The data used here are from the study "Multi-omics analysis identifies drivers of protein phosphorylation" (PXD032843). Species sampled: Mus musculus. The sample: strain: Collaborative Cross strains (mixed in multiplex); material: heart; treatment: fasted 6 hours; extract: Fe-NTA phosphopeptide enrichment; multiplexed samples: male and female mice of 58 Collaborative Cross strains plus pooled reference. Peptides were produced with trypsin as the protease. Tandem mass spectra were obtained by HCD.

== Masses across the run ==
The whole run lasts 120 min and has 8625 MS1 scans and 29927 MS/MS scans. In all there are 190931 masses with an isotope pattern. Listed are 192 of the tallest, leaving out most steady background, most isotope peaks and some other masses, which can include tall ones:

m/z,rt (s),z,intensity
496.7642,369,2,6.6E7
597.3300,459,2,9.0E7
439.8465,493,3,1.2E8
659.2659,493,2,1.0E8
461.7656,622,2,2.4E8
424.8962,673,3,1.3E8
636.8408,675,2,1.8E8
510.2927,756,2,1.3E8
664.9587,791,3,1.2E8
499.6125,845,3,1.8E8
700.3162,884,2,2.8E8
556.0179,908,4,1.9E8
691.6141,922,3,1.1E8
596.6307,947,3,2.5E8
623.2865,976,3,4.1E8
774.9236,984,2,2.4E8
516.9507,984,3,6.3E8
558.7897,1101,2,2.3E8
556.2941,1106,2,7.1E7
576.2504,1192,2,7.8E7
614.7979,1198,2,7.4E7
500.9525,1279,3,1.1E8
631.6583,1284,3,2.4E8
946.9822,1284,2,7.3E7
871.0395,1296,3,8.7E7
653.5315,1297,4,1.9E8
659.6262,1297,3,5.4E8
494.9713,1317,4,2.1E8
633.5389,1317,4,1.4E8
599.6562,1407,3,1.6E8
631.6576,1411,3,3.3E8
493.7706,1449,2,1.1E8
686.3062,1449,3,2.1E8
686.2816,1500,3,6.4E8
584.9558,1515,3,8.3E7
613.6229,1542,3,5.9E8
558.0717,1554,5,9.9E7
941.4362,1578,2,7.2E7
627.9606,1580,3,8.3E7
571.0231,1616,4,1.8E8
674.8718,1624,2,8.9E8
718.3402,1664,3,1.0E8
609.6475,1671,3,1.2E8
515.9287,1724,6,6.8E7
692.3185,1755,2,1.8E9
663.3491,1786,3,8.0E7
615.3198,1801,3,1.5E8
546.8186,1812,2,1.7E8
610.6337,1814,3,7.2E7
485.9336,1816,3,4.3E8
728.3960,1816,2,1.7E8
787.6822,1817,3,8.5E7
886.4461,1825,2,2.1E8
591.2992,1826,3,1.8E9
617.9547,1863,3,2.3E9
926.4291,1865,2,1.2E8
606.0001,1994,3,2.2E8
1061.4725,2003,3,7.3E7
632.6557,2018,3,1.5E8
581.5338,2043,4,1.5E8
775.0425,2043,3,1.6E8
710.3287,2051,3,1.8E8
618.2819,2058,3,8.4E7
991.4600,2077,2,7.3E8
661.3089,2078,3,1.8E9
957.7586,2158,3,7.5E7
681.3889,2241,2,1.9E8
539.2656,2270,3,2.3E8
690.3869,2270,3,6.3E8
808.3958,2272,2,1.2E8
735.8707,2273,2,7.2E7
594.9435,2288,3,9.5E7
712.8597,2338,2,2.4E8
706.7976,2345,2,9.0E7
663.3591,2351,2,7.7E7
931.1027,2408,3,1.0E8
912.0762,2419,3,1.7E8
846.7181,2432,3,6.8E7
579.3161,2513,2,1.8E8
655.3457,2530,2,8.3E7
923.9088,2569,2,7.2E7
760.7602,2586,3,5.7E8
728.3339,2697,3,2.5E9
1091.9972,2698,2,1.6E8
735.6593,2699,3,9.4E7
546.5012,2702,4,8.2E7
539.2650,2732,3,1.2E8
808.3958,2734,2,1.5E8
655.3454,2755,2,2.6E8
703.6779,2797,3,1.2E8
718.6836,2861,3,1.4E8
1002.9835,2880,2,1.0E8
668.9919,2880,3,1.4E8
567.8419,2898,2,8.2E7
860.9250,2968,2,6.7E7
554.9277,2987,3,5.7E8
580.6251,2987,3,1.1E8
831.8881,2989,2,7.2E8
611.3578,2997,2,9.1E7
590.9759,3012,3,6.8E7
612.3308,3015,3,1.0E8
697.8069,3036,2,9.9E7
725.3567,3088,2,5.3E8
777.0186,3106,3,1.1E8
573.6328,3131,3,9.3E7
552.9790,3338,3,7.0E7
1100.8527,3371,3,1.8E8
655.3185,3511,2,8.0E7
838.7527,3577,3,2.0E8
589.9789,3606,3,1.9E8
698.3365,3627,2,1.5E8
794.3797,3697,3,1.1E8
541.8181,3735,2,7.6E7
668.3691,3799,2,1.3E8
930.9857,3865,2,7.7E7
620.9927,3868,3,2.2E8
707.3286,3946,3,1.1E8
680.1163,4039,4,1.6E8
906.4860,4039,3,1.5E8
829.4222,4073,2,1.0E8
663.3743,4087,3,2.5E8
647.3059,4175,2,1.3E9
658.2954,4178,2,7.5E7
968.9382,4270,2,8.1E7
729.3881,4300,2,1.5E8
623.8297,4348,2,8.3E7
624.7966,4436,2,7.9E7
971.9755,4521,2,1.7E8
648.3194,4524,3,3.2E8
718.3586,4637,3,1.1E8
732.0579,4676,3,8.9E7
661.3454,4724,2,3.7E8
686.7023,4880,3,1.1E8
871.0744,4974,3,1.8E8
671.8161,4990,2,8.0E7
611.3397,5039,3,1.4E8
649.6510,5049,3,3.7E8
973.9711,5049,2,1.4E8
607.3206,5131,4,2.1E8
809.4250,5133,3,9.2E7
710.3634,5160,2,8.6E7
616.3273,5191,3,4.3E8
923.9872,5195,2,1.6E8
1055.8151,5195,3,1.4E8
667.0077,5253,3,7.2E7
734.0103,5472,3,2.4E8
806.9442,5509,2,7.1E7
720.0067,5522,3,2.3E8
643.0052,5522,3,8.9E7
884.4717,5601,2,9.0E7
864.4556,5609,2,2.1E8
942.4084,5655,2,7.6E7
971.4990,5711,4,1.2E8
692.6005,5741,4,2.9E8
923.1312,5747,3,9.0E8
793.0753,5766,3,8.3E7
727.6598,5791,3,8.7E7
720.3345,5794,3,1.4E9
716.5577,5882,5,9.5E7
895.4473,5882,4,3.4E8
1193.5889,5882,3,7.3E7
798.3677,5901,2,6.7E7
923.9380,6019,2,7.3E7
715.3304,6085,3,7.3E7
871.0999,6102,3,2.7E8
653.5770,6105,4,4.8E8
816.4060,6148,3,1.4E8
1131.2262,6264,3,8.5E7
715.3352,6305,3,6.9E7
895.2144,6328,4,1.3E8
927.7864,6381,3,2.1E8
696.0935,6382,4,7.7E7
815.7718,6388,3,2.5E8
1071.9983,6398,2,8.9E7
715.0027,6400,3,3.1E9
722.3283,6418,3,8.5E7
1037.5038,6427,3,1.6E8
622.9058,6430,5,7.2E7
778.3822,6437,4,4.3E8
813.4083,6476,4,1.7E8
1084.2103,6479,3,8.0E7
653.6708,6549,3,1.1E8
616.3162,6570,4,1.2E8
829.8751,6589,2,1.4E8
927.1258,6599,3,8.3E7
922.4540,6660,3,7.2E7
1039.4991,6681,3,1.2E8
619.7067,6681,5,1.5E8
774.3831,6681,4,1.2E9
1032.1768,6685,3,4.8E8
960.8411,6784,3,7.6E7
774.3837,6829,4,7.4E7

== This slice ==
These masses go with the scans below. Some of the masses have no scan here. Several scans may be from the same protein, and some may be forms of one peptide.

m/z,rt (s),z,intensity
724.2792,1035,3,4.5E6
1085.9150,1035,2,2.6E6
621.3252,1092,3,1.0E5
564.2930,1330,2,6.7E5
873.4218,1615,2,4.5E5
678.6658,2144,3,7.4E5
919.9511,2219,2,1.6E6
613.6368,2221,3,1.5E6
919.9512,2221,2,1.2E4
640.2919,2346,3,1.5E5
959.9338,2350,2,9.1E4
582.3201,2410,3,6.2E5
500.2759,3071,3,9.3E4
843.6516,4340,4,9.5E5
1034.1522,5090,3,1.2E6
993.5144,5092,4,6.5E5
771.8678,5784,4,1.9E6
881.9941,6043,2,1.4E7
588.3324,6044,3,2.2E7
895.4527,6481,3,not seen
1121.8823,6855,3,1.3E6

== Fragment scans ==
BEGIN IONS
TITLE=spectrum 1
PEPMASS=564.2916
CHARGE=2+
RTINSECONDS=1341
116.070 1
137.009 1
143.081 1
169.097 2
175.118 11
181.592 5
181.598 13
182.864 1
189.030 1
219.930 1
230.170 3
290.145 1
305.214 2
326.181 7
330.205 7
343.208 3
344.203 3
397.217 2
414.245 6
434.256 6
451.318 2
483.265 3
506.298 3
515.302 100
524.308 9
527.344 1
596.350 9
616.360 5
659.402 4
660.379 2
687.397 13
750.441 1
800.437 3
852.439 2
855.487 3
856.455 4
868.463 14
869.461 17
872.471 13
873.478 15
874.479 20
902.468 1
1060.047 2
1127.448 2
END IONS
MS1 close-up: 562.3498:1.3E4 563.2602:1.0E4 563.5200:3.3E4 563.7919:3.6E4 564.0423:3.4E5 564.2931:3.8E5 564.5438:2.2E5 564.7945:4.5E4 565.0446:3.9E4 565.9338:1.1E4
Peak identities: 175.12 is y1+ | 343.21 is y3+ | 414.25 is y4+ | 434.26 is b1+ | 326.18 is y3-NH3+ | 397.22 is y4-NH3+ | 483.27 is y5-H3PO4+ | 596.35 is y6-H3PO4+ | 616.36 is b3-H3PO4+ | 687.40 is b4-H3PO4+ | 855.49 is b6-H3PO4+ | 515.30 is precursor-H3PO4++ | 169.10 is int. AP | 305.21 is intact tag
Ranked matches: {"[TMTpro]-ELS[Phospho]APAR": "probable"}
From: Iron-sulfur cluster assembly enzyme ISCU (Iscu, Q9D7P6)

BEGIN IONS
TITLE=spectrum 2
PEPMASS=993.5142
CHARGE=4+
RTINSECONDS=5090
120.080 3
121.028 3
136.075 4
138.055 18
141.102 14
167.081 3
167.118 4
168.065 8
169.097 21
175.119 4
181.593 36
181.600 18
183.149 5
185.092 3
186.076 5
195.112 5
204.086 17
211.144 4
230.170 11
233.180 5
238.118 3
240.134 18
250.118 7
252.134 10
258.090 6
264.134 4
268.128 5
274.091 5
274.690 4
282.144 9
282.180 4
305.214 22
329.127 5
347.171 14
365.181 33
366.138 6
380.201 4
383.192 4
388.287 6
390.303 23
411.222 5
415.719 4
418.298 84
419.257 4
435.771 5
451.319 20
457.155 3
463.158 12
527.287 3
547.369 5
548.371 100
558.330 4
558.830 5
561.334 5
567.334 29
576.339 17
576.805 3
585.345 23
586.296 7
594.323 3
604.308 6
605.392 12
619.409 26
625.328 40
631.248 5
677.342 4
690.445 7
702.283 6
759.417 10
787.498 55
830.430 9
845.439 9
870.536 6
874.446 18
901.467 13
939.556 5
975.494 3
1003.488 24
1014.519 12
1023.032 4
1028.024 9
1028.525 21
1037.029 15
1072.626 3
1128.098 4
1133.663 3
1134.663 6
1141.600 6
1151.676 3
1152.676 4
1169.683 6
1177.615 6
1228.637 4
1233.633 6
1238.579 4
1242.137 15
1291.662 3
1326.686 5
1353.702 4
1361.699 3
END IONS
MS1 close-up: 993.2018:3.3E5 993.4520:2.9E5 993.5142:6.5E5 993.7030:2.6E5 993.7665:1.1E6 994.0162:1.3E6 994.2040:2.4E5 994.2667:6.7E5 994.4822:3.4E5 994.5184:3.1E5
Peak identities: 451.32 is y1+ | 548.37 is y2+ | 274.69 is y2++ | 619.41 is y3+ | 690.45 is y4+ | 787.50 is y5+ | 576.81 is y8++ | 625.33 is y9++ | 901.47 is y15++ | 418.30 is b1+ | 759.42 is b4+ | 874.45 is b5+ | 1003.49 is b6+ | 845.44 is b13++ | 1037.03 is b18++ | 1177.62 is b21++ | 1242.14 is b22++ | 1361.70 is b25++ | 870.54 is y6-H3PO4+ | 435.77 is y6-H3PO4++ | 1151.68 is y9-H3PO4+ | 576.34 is y9-H3PO4++ | 1028.02 is b18-H2O++ | 1028.53 is b18-NH3++ | 1233.63 is b22-NH3++ | 390.30 is a1+ | 975.49 is a6+ | 141.10 is int. PA-CO | 167.08 is int. SP-H2O | 167.12 is int. PP-CO | 169.10 is int. PA | 183.15 is int. PL-CO | 185.09 is int. SP | 195.11 is int. PP | 211.14 is int. PL | 240.13 is int. APA | 264.13 is int. PPS-H2O | 282.14 is int. PPS | 282.18 is int. PLA | 411.22 is int. PLAE | 457.16 is int. PEDD | 463.16 is int. PPST[Phospho] | 631.25 is int. PPST[Phospho]PA | 305.21 is intact tag | 1152.68 is y9-H3PO4+ M+1
Ranked matches: {"[TMTpro]-LPEDDEPPARPPAPAGASPLAEPAAPPST[Phospho]PAAPK[TMTpro]": "secure"}
From: Reticulon-4 (Rtn4, Q99P72)

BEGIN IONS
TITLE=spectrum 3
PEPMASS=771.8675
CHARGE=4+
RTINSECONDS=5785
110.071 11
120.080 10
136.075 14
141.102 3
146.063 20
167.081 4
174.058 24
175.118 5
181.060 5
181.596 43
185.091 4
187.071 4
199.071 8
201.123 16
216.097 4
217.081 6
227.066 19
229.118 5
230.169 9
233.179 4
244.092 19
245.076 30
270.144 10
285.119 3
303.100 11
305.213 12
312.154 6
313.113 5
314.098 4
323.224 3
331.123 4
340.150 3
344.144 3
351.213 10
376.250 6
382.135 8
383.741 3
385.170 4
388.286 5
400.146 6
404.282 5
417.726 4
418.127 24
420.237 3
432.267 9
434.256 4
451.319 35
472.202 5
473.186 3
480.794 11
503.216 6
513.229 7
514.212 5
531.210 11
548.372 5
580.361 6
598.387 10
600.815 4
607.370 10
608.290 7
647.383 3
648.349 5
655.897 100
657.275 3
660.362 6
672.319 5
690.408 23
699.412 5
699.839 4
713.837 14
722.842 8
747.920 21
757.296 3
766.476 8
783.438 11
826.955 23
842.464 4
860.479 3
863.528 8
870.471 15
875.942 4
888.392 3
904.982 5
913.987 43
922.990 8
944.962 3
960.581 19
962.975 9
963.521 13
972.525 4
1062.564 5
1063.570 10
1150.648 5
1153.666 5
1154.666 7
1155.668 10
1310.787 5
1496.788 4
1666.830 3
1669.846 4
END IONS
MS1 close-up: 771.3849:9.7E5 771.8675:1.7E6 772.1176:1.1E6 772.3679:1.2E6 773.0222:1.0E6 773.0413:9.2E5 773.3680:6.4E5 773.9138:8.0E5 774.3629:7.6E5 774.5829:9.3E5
Peak identities: 451.32 is y1+ | 598.39 is y2+ | 766.48 is y4+ | 383.74 is y4++ | 863.53 is y5+ | 432.27 is y5++ | 960.58 is y6+ | 480.79 is y6++ | 607.37 is y8++ | 1310.79 is y9+ | 655.90 is y9++ | 875.94 is y13++ | 962.98 is y15++ | 174.06 is b1+ | 303.10 is b2+ | 418.13 is b3+ | 531.21 is b4+ | 647.38 is y9-NH3++ | 690.41 is y10-H3PO4++ | 747.92 is y11-H3PO4++ | 783.44 is y12-H3PO4++ | 826.96 is y13-H3PO4++ | 870.47 is y14-H3PO4++ | 913.99 is y15-H3PO4++ | 963.52 is y16-H3PO4++ | 1063.57 is y18-H3PO4++ | 146.06 is a1+ | 503.22 is a4+ | 187.07 is int. AD | 201.12 is int. SL | 216.10 is int. QS | 217.08 is int. ED-CO | 227.07 is int. ED-H2O | 229.12 is int. DI | 244.09 is int. DQ | 245.08 is int. ED | 313.11 is int. DQS-H2O | 331.12 is int. DQS | 344.14 is int. DID | 351.21 is int. PPR | 472.20 is int. DIDQ | 473.19 is int. EDID | 120.08 is imm(F) | 305.21 is intact tag
Ranked matches: {"[Acetyl]-MEDIDQSSLVSSSADS[Phospho]PPRPPPAFK[TMTpro]": "secure"}
From: Reticulon-4 (Rtn4, Q99P72)

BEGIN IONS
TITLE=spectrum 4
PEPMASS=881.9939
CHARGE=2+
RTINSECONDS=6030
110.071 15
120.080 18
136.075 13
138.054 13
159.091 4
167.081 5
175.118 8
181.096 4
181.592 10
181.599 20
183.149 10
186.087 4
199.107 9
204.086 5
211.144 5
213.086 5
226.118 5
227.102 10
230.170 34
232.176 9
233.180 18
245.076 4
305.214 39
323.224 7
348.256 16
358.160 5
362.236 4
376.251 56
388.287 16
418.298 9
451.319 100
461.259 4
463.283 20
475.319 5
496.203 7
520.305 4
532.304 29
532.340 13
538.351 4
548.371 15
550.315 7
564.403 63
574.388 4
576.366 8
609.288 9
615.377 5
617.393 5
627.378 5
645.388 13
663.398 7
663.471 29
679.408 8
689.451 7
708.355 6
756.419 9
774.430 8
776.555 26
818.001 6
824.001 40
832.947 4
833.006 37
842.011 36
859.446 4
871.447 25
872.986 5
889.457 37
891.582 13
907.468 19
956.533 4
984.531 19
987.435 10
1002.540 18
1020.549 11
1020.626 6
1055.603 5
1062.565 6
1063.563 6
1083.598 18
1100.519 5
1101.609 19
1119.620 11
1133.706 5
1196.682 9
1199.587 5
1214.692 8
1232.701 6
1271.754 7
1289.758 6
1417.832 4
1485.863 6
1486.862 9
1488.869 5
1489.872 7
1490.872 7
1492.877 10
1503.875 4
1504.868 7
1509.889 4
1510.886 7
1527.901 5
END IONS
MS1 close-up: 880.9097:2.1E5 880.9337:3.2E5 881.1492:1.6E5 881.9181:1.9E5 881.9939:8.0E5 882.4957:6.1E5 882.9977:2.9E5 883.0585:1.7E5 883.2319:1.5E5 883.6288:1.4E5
Peak identities: 451.32 is y1+ | 564.40 is y2+ | 663.47 is y3+ | 776.56 is y4+ | 891.58 is y5+ | 1020.63 is y6+ | 1133.71 is y7+ | 376.25 is b1+ | 463.28 is b2+ | 987.44 is b6+ | 1100.52 is b7+ | 1199.59 is b8+ | 1289.76 is y9-H3PO4+ | 532.30 is b3-H3PO4+ | 645.39 is b4-H3PO4+ | 774.43 is b5-H3PO4+ | 889.46 is b6-H3PO4+ | 1002.54 is b7-H3PO4+ | 1101.61 is b8-H3PO4+ | 1214.69 is b9-H3PO4+ | 348.26 is a1+ | 833.01 is precursor-H3PO4++ | 872.99 is precursor-H2O++ | 245.08 is int. ED | 358.16 is int. LED | 305.21 is intact tag
Ranked matches: {"[TMTpro]-ASS[Phospho]LEDLVLK[TMTpro]": "secure"}
From: Superkiller complex protein 2 (Skic2, Q6NZR5)

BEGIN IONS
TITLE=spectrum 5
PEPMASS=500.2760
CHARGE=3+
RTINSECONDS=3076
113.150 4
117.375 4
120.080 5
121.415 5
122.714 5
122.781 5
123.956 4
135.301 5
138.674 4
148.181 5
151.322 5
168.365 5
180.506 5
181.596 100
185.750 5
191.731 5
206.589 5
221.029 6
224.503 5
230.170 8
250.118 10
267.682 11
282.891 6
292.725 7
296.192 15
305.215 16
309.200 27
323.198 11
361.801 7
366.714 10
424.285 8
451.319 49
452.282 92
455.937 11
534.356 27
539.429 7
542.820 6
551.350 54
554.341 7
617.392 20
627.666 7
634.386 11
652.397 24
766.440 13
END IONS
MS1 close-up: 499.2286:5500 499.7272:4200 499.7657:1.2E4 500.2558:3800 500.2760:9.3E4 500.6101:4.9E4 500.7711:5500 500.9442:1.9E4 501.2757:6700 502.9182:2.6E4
Peak identities: 451.32 is y1+ | 452.28 is b1+ | 551.35 is b2+ | 652.40 is b3+ | 766.44 is b4+ | 534.36 is y2-H3PO4+ | 267.68 is y2-H3PO4++ | 634.39 is b3-H2O+ | 424.29 is a1+ | 120.08 is imm(F) | 305.22 is intact tag
Ranked matches: {"[TMTpro]-FVTNTT[Phospho]K[TMTpro]": "favoured"}
From: Haloacid dehalogenase-like hydrolase domain-containing protein 2 (Hdhd2, Q3UGR5), if the peptide is right

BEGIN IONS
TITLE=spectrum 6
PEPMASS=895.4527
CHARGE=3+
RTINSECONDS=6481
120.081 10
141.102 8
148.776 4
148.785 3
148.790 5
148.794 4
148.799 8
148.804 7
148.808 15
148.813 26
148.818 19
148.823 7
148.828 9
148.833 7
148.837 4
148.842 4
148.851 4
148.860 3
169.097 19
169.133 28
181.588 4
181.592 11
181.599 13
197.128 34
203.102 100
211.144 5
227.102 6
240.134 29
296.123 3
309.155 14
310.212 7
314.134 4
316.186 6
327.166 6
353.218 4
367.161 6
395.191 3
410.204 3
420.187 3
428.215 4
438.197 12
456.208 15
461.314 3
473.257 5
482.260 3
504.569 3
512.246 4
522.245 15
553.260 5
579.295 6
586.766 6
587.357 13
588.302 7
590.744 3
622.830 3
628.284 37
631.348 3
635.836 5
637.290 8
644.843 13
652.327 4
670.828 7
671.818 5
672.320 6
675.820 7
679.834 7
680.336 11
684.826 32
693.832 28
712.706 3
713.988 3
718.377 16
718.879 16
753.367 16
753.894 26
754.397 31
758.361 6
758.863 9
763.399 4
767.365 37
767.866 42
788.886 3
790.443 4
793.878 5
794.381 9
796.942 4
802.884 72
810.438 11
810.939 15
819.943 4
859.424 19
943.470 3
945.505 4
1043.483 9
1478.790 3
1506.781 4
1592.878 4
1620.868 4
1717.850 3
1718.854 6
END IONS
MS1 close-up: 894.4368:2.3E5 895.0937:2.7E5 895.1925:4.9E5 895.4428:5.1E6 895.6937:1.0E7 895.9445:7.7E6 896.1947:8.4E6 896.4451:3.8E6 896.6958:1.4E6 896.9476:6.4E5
Peak identities: 203.10 is y2+ | 316.19 is y3+ | 461.31 is b1+ | 1043.48 is b7+ | 522.25 is b7++ | 586.77 is b8++ | 637.29 is b9++ | 693.83 is b10++ | 767.37 is b11++ | 802.88 is b12++ | 1717.85 is b13+ | 859.42 is b13++ | 943.47 is b15++ | 587.36 is b3-H2O+ | 945.51 is b7-H3PO4+ | 473.26 is b7-H3PO4++ | 588.30 is b9-H3PO4++ | 628.28 is b9-H2O++ | 644.84 is b10-H3PO4++ | 684.83 is b10-H2O++ | 718.38 is b11-H3PO4++ | 758.36 is b11-H2O++ | 1506.78 is b12-H3PO4+ | 753.89 is b12-H3PO4++ | 793.88 is b12-H2O++ | 810.44 is b13-H3PO4++ | 141.10 is int. PA-CO | 169.10 is int. PA | 169.13 is int. PV-CO | 197.13 is int. PV | 211.14 is int. LP | 227.10 is int. EP | 240.13 is int. PAA | 296.12 is int. SEP-H2O | 310.21 is int. PVI | 314.13 is int. SEP | 327.17 is int. PAAS | 353.22 is int. ALPA | 456.21 is int. PAASE | 553.26 is int. PAASEP | 120.08 is imm(F) | 718.88 is b11-H3PO4++ M+1 | 754.40 is b12-H3PO4++ M+1 | 758.86 is b11-H2O++ M+1 | 767.87 is b11++ M+1 | 794.38 is b12-H2O++ M+1 | 810.94 is b13-H3PO4++ M+1 | 1718.85 is b13+ M+1
Ranked matches: {"[TMTpro]-RGSGS[Phospho]VDETLFALPAASEPVIPS": "favoured", "[TMTpro]-RGS[Phospho]GSVDETLFALPAASEPVIPS": "outside chance"}
The site of the modification is ambiguous.
From: Reticulon-4 (Rtn4, Q99P72)

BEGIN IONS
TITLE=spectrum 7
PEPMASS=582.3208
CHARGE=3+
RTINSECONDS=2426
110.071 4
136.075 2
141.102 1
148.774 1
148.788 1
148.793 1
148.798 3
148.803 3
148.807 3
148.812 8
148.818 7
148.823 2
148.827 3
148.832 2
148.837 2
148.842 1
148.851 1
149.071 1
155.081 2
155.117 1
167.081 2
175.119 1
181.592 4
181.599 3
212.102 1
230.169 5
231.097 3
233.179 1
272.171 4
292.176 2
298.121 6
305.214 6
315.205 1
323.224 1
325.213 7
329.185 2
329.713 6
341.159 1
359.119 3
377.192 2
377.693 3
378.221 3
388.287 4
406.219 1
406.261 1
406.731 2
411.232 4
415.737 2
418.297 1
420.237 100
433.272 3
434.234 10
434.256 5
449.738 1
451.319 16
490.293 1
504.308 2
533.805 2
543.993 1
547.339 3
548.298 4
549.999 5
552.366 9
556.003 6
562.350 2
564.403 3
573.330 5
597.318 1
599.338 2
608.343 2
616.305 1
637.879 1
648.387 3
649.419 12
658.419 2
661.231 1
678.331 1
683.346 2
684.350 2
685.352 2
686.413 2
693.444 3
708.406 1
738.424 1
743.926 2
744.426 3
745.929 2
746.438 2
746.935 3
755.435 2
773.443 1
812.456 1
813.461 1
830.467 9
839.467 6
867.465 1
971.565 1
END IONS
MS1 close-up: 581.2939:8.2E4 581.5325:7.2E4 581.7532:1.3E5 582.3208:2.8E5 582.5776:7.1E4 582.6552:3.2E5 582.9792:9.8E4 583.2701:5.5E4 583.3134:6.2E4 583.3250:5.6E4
Peak identities: nothing assigned
Ranked matches: no peptide assigned

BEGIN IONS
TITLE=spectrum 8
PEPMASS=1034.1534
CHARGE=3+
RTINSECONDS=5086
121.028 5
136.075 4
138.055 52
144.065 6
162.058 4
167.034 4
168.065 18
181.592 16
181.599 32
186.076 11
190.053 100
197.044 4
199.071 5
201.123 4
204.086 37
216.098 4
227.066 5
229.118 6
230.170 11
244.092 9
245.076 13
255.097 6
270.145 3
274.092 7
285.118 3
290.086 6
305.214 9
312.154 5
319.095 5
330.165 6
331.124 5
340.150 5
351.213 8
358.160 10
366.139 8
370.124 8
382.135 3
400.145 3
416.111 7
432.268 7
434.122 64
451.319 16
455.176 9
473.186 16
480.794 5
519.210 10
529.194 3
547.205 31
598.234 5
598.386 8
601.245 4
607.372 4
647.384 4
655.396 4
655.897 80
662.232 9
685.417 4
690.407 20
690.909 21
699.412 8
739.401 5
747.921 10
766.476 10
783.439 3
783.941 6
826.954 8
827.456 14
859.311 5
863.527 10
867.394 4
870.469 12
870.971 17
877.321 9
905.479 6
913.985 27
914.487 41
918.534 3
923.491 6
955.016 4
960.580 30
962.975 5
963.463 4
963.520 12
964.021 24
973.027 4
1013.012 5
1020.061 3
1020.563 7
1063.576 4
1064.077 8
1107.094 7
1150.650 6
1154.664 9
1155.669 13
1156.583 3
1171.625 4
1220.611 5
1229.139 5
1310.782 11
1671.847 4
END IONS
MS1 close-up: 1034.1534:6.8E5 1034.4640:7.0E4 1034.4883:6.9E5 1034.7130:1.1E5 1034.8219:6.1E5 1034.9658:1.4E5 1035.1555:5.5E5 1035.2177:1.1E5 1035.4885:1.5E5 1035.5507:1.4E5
Relative to scan 3, this peptide measures about 16.00 Da heavier. Shared peaks include that scan's y5+, y5++, y6+, y6++, y8++, y9+, y9++ and y15++. Moved by the same mass: that scan's b1+ to 190.05, b2+ to 319.10, b3+ to 434.12, b4+ to 547.21.
Peak identities: 451.32 is y1+ | 598.39 is y2+ | 766.48 is y4+ | 863.53 is y5+ | 432.27 is y5++ | 960.58 is y6+ | 480.79 is y6++ | 607.37 is y8++ | 1310.78 is y9+ | 655.90 is y9++ | 739.40 is y10++ | 962.98 is y15++ | 190.05 is b1+ | 319.10 is b2+ | 434.12 is b3+ | 547.21 is b4+ | 662.23 is b5+ | 877.32 is b7+ | 647.38 is y9-NH3++ | 690.41 is y10-H3PO4++ | 747.92 is y11-H3PO4++ | 783.44 is y12-H3PO4++ | 826.95 is y13-H3PO4++ | 870.47 is y14-H3PO4++ | 913.99 is y15-H3PO4++ | 963.52 is y16-H3PO4++ | 1020.06 is y17-H3PO4++ | 1063.58 is y18-H3PO4++ | 1107.09 is y19-H3PO4++ | 255.10 is b2-CH4SO+ | 370.12 is b3-CH4SO+ | 416.11 is b3-H2O+ | 529.19 is b4-H2O+ | 598.23 is b5-CH4SO+ | 859.31 is b7-H2O+ | 162.06 is a1+ | 519.21 is a4+ | 201.12 is int. SL | 216.10 is int. QS | 227.07 is int. ED-H2O | 229.12 is int. DI | 244.09 is int. DQ | 245.08 is int. ED | 331.12 is int. DQS | 340.15 is int. EDI-H2O | 351.21 is int. PPR | 358.16 is int. EDI | 473.19 is int. EDID | 305.21 is intact tag | 690.91 is y10-H3PO4++ M+1 | 827.46 is y13-H3PO4++ M+1 | 870.97 is y14-H3PO4++ M+1 | 914.49 is y15-H3PO4++ M+1 | 964.02 is y16-H3PO4++ M+1 | 1020.56 is y17-H3PO4++ M+1 | 1064.08 is y18-H3PO4++ M+1
Ranked matches: {"[Acetyl]-M[Oxidation]EDIDQSSLVSSSADS[Phospho]PPRPPPAFK[TMTpro]": "secure"}
From: Reticulon-4 (Rtn4, Q99P72)

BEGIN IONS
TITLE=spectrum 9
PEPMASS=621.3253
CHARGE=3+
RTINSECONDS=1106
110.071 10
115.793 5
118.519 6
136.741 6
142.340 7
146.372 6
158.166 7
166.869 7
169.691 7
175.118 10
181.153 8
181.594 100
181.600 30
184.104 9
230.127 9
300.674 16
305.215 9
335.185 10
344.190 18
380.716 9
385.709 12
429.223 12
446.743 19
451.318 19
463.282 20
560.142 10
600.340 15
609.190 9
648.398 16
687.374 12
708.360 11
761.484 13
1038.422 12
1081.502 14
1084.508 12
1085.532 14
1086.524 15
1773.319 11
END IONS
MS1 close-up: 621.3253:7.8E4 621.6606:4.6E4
Peak identities: 451.32 is y1+ | 463.28 is b2+ | 600.34 is b3+ | 300.67 is b3++ | 687.37 is b4+ | 344.19 is b4++ | 648.40 is y3-H3PO4+ | 761.48 is y4-H3PO4+ | 335.19 is b4-H2O++ | 385.71 is b5-H2O++ | 429.22 is b6-H2O++ | 110.07 is imm(H) | 305.22 is intact tag
Ranked matches: {"[TMTpro]-ASHSTSQLS[Phospho]QK[TMTpro]": "favoured", "[TMTpro]-ASHST[Phospho]SQLSQK[TMTpro]": "outside chance", "[TMTpro]-ASHSTS[Phospho]QLSQK[TMTpro]": "outside chance"}
The site of the modification is ambiguous.
From: WD repeat-containing protein 37 (Wdr37, Q8CBE3)

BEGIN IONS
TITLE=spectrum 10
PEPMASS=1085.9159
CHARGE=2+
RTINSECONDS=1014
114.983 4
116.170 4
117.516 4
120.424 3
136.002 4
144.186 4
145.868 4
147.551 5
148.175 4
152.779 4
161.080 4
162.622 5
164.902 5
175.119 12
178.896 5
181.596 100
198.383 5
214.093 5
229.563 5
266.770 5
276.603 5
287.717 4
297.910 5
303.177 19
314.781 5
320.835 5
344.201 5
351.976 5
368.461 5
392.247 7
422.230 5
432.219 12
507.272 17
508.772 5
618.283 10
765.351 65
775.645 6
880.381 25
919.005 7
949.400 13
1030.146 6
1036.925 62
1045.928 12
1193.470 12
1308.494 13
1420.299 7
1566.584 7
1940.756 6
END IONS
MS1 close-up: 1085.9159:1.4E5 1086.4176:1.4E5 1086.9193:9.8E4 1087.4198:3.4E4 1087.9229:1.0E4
Peak identities: 175.12 is y1+ | 303.18 is y2+ | 432.22 is y3+ | 618.28 is y5+ | 392.25 is b1+ | 507.27 is b2+ | 765.35 is b4+ | 880.38 is b5+ | 949.40 is y8-H3PO4+ | 1566.58 is y13-H3PO4+ | 1193.47 is b8-H3PO4+ | 1308.49 is b9-H3PO4+ | 1036.93 is precursor-H3PO4++
Ranked matches: {"[TMTpro]-SDEEDEDS[Phospho]DFGEEQR": "secure"}
From: Glycerol-3-phosphate acyltransferase 1, mitochondrial (Gpam, Q61586)

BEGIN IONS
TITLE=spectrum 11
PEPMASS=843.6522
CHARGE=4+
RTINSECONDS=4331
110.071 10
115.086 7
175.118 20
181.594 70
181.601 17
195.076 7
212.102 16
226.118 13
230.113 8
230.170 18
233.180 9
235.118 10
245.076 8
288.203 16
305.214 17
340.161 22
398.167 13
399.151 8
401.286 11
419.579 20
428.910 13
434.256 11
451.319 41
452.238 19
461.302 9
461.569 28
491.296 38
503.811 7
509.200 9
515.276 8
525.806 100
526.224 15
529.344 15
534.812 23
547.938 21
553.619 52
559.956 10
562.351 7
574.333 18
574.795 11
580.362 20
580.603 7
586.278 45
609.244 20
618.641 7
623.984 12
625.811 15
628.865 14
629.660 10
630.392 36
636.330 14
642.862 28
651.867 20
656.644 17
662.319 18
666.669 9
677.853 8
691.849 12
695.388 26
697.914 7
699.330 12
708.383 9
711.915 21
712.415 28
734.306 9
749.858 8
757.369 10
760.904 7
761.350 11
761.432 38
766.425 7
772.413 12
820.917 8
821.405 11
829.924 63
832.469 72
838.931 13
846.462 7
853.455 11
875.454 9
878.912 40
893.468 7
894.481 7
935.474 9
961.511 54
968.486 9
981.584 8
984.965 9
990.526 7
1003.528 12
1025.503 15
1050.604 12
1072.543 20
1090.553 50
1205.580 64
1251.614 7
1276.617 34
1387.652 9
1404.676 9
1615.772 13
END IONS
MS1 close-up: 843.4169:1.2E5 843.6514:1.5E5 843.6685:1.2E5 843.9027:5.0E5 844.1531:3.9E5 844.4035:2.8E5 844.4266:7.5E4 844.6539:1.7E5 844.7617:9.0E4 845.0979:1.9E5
Peak identities: 175.12 is y1+ | 288.20 is y2+ | 401.29 is y3+ | 529.34 is y4+ | 630.39 is y5+ | 761.43 is y6+ | 832.47 is y7+ | 961.51 is y8+ | 1090.55 is y9+ | 1205.58 is y10+ | 1276.62 is y11+ | 1404.68 is y12+ | 1615.77 is y14+ | 434.26 is b1+ | 981.58 is b3+ | 491.30 is b3++ | 574.80 is b4++ | 691.85 is b6++ | 461.57 is b6+++ | 757.37 is b7++ | 821.41 is b8++ | 547.94 is b8+++ | 878.91 is b9++ | 586.28 is b9+++ | 656.64 is b11+++ | 699.33 is b12+++ | 761.35 is b14+++ | 1072.54 is y9-H2O+ | 1387.65 is y12-NH3+ | 1050.60 is b4-H3PO4+ | 525.81 is b4-H3PO4++ | 574.33 is b5-H3PO4++ | 642.86 is b6-H3PO4++ | 708.38 is b7-H3PO4++ | 772.41 is b8-H3PO4++ | 829.92 is b9-H3PO4++ | 935.47 is b11-H3PO4++ | 212.10 is int. PN | 230.11 is int. TQ | 235.12 is int. PH | 245.08 is int. DE | 340.16 is int. PNQ | 526.22 is int. PNQAD | 609.24 is int. PHMQD | 110.07 is imm(H) | 305.21 is intact tag
Ranked matches: {"[TMTpro]-EK[TMTpro]DS[Phospho]PHMQDPNQADEEAMTQIIR": "secure"}
From: Nuclear transcription factor Y subunit alpha (Nfya, P23708)

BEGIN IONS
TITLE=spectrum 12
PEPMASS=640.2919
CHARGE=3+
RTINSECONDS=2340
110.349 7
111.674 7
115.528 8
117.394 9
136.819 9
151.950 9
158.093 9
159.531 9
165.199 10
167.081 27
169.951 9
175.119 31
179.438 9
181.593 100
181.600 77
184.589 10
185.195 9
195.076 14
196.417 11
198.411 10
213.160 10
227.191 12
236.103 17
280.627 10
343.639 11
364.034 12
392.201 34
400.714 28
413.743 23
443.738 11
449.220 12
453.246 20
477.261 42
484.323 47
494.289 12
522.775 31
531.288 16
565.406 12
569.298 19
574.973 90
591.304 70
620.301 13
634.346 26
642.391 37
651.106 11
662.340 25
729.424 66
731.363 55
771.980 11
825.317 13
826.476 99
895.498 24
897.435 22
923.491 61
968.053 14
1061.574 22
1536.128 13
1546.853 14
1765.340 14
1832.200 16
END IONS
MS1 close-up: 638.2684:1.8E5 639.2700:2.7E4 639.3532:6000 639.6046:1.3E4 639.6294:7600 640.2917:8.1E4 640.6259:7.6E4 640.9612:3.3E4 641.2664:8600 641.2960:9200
Peak identities: 175.12 is y1+ | 484.32 is y4+ | 642.39 is y6+ | 729.42 is y7+ | 826.48 is y8+ | 413.74 is y8++ | 477.26 is b2+ | 591.30 is b3+ | 662.34 is b4+ | 158.09 is y1-NH3+ | 895.50 is y9-H3PO4+ | 731.36 is b5-H3PO4+ | 634.35 is a4+
Ranked matches: {"[TMTpro]-GDNAS[Phospho]PS[Phospho]PSGTPLVR": "secure"}
From: Superkiller complex protein 2 (Skic2, Q6NZR5)

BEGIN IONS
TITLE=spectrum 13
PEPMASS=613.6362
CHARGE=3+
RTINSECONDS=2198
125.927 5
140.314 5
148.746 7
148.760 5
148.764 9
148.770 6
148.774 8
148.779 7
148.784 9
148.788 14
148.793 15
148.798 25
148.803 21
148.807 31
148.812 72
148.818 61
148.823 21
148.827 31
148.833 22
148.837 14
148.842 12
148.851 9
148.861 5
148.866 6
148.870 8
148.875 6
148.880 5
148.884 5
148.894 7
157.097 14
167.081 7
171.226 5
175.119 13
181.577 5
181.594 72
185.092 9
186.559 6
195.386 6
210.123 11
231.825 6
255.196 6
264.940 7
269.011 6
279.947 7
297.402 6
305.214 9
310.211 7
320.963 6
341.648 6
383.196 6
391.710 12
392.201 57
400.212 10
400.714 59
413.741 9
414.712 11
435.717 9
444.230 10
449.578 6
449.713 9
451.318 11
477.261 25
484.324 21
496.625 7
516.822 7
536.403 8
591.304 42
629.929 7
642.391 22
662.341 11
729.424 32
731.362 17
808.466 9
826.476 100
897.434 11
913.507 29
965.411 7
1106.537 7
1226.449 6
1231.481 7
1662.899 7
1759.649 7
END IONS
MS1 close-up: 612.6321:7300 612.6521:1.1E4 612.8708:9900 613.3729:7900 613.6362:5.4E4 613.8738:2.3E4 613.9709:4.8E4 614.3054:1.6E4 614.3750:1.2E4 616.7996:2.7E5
Compared with scan 12, the neutral mass is about 79.97 Da lighter. The peaks in common include scan 12's b3+, b4+, y1+, y4+, y6+, y7+, y8+ and y8++.
Peak identities: 175.12 is y1+ | 484.32 is y4+ | 642.39 is y6+ | 729.42 is y7+ | 826.48 is y8+ | 413.74 is y8++ | 913.51 is y9+ | 477.26 is b2+ | 591.30 is b3+ | 662.34 is b4+ | 808.47 is y8-H2O+ | 731.36 is b5-H3PO4+ | 310.21 is int. PLV | 305.21 is intact tag
Ranked matches: {"[TMTpro]-GDNAS[Phospho]PSPSGTPLVR": "secure"}
From: Superkiller complex protein 2 (Skic2, Q6NZR5)

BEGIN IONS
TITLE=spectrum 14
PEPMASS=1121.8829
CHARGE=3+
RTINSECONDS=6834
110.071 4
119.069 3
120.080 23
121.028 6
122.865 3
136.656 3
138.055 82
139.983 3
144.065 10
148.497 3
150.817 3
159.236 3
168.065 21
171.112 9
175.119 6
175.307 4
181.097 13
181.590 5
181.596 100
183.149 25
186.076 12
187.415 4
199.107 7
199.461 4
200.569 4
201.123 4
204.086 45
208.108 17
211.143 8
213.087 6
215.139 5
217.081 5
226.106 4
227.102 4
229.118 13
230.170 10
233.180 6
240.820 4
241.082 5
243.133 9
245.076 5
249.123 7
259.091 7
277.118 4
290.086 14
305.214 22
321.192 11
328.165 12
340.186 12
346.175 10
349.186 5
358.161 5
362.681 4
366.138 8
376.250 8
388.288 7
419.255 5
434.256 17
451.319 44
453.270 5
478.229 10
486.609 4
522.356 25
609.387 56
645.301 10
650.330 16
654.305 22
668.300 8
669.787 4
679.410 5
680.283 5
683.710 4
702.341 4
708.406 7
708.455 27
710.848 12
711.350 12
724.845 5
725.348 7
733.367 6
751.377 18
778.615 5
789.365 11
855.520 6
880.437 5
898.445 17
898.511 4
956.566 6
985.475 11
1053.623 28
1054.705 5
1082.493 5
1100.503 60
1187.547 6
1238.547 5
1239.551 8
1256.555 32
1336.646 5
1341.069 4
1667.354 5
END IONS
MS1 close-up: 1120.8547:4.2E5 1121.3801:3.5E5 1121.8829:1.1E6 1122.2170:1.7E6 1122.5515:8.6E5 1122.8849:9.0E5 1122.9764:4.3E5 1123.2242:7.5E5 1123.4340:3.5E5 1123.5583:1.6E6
Peak identities: 451.32 is y1+ | 522.36 is y2+ | 609.39 is y3+ | 708.46 is y4+ | 855.52 is y5+ | 956.57 is y6+ | 1053.62 is y7+ | 434.26 is b1+ | 650.33 is b3+ | 751.38 is b4+ | 898.45 is b5+ | 985.48 is b6+ | 1100.50 is b7+ | 419.26 is y5-H2O++ | 733.37 is b4-H2O+ | 880.44 is b5-H2O+ | 1082.49 is b7-H2O+ | 1256.56 is b9-H3PO4+ | 328.17 is int. FPT-H2O | 340.19 is int. PIE | 346.18 is int. FPT | 358.16 is int. IDE | 453.27 is int. PIEI | 120.08 is imm(F) | 305.21 is intact tag
Ranked matches: {"[TMTpro]-ESETFSDSS[Phospho]PIEIIDEFPTFVSAK[TMTpro]": "probable"}
From: Reticulon-4 (Rtn4, Q99P72)

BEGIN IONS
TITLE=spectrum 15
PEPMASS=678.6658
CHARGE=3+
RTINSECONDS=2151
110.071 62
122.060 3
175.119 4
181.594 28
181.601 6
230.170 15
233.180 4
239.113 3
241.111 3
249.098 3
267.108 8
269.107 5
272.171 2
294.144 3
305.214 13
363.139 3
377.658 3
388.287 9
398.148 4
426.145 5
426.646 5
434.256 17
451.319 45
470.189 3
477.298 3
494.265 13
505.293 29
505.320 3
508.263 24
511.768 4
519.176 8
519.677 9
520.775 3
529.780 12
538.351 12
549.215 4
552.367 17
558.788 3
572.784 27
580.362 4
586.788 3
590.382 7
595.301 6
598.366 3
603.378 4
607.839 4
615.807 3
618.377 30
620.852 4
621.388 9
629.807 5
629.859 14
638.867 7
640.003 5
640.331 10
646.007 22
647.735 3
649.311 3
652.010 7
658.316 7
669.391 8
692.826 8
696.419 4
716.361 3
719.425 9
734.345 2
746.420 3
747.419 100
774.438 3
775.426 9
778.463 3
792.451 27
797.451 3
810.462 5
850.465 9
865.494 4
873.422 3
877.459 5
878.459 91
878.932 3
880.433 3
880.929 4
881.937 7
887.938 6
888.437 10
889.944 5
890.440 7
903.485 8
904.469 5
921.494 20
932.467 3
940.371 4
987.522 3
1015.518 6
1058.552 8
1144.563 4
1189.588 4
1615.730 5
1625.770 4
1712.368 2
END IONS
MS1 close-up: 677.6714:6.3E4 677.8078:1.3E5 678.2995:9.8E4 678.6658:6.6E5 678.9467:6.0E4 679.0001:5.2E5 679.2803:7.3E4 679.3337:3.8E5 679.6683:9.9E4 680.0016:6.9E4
Peak identities: 451.32 is y1+ | 552.37 is y2+ | 434.26 is b1+ | 505.29 is b2+ | 618.38 is b3+ | 747.42 is b4+ | 878.46 is b5+ | 1015.52 is b6+ | 508.26 is b6++ | 1144.56 is b7+ | 572.78 is b7++ | 629.81 is b8++ | 658.32 is b9++ | 621.39 is y3-H3PO4+ | 792.45 is y5-H3PO4+ | 921.49 is y6-H3PO4+ | 1058.55 is y7-H3PO4+ | 529.78 is y7-H3PO4++ | 1189.59 is y8-H3PO4+ | 595.30 is y8-H3PO4++ | 716.36 is y10-H3PO4++ | 649.31 is b9-H2O++ | 692.83 is b10-H3PO4++ | 477.30 is a2+ | 590.38 is a3+ | 719.43 is a4+ | 850.47 is a5+ | 987.52 is a6+ | 646.01 is precursor-H3PO4+++ | 239.11 is int. HE-CO | 241.11 is int. MH-CO | 249.10 is int. HE-H2O | 267.11 is int. HE | 269.11 is int. MH | 398.15 is int. EMH | 110.07 is imm(H) | 305.21 is intact tag
Ranked matches: {"[TMTpro]-EAIEMHENGS[Phospho]TK[TMTpro]": "secure"}
From: Protein HEG homolog 1 (Heg1, E9Q7X6)

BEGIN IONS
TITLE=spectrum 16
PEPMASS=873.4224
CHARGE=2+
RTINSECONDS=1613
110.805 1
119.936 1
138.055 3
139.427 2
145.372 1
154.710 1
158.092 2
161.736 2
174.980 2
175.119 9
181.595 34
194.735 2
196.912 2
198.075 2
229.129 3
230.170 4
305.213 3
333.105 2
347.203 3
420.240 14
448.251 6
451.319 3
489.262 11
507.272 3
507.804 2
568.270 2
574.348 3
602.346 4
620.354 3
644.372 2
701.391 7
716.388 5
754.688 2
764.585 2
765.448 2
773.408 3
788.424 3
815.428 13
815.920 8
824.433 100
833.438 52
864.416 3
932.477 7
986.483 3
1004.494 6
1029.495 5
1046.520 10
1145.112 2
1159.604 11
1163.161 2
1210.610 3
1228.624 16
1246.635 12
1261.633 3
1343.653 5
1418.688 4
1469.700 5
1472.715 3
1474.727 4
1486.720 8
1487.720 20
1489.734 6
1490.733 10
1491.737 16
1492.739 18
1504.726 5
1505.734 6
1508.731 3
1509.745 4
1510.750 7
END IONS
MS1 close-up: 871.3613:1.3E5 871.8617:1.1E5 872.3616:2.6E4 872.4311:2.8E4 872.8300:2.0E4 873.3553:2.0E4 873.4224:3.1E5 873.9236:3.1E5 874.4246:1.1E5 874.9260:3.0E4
Peak identities: nothing assigned
Ranked matches: unknown

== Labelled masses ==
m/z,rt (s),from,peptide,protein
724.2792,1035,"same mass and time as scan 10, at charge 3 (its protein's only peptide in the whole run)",[TMTpro]-SDEEDEDS[Phospho]DFGEEQR,Gpam (rests on one peptide)
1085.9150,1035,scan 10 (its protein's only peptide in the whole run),[TMTpro]-SDEEDEDS[Phospho]DFGEEQR,Gpam (rests on one peptide)
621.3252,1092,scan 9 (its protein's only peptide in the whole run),[TMTpro]-ASHSTSQLS[Phospho]QK[TMTpro] (site uncertain),Wdr37 (rests on one peptide)
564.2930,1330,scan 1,[TMTpro]-ELS[Phospho]APAR,Iscu
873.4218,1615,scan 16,unknown,-
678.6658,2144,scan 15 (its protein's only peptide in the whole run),[TMTpro]-EAIEMHENGS[Phospho]TK[TMTpro],Heg1 (rests on one peptide)
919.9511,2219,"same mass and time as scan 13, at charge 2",[TMTpro]-GDNAS[Phospho]PSPSGTPLVR,Skic2
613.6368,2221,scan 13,[TMTpro]-GDNAS[Phospho]PSPSGTPLVR,Skic2
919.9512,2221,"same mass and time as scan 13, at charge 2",[TMTpro]-GDNAS[Phospho]PSPSGTPLVR,Skic2
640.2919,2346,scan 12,[TMTpro]-GDNAS[Phospho]PS[Phospho]PSGTPLVR,Skic2
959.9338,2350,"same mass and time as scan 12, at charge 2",[TMTpro]-GDNAS[Phospho]PS[Phospho]PSGTPLVR,Skic2
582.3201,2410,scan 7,unknown,-
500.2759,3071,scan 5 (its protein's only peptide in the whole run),[TMTpro]-FVTNTT[Phospho]K[TMTpro] (uncertain),"Hdhd2, if the peptide is right (rests on one peptide)"
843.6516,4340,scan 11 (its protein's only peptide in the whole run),[TMTpro]-EK[TMTpro]DS[Phospho]PHMQDPNQADEEAMTQIIR,Nfya (rests on one peptide)
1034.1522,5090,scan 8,[Acetyl]-M[Oxidation]EDIDQSSLVSSSADS[Phospho]PPRPPPAFK[TMTpro],Rtn4
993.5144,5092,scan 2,[TMTpro]-LPEDDEPPARPPAPAGASPLAEPAAPPST[Phospho]PAAPK[TMTpro],Rtn4
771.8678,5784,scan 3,[Acetyl]-MEDIDQSSLVSSSADS[Phospho]PPRPPPAFK[TMTpro],Rtn4
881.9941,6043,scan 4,[TMTpro]-ASS[Phospho]LEDLVLK[TMTpro],Skic2
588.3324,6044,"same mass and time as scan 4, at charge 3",[TMTpro]-ASS[Phospho]LEDLVLK[TMTpro],Skic2
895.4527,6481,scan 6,[TMTpro]-RGSGS[Phospho]VDETLFALPAASEPVIPS (site uncertain),Rtn4
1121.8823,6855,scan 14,[TMTpro]-ESETFSDSS[Phospho]PIEIIDEFPTFVSAK[TMTpro],Rtn4

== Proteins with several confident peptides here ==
- Scans 2, 3, 6, 8 and 14: 4 peptides of Reticulon-4 (Rtn4, Q99P72). These scans cover residues 1-25, 128-161, 163-185 and 831-854 of its 1162 residues.
- Scans 4, 12 and 13: 2 peptides of Superkiller complex protein 2 (Skic2, Q6NZR5). These scans cover residues 236-260 of its 1244 residues.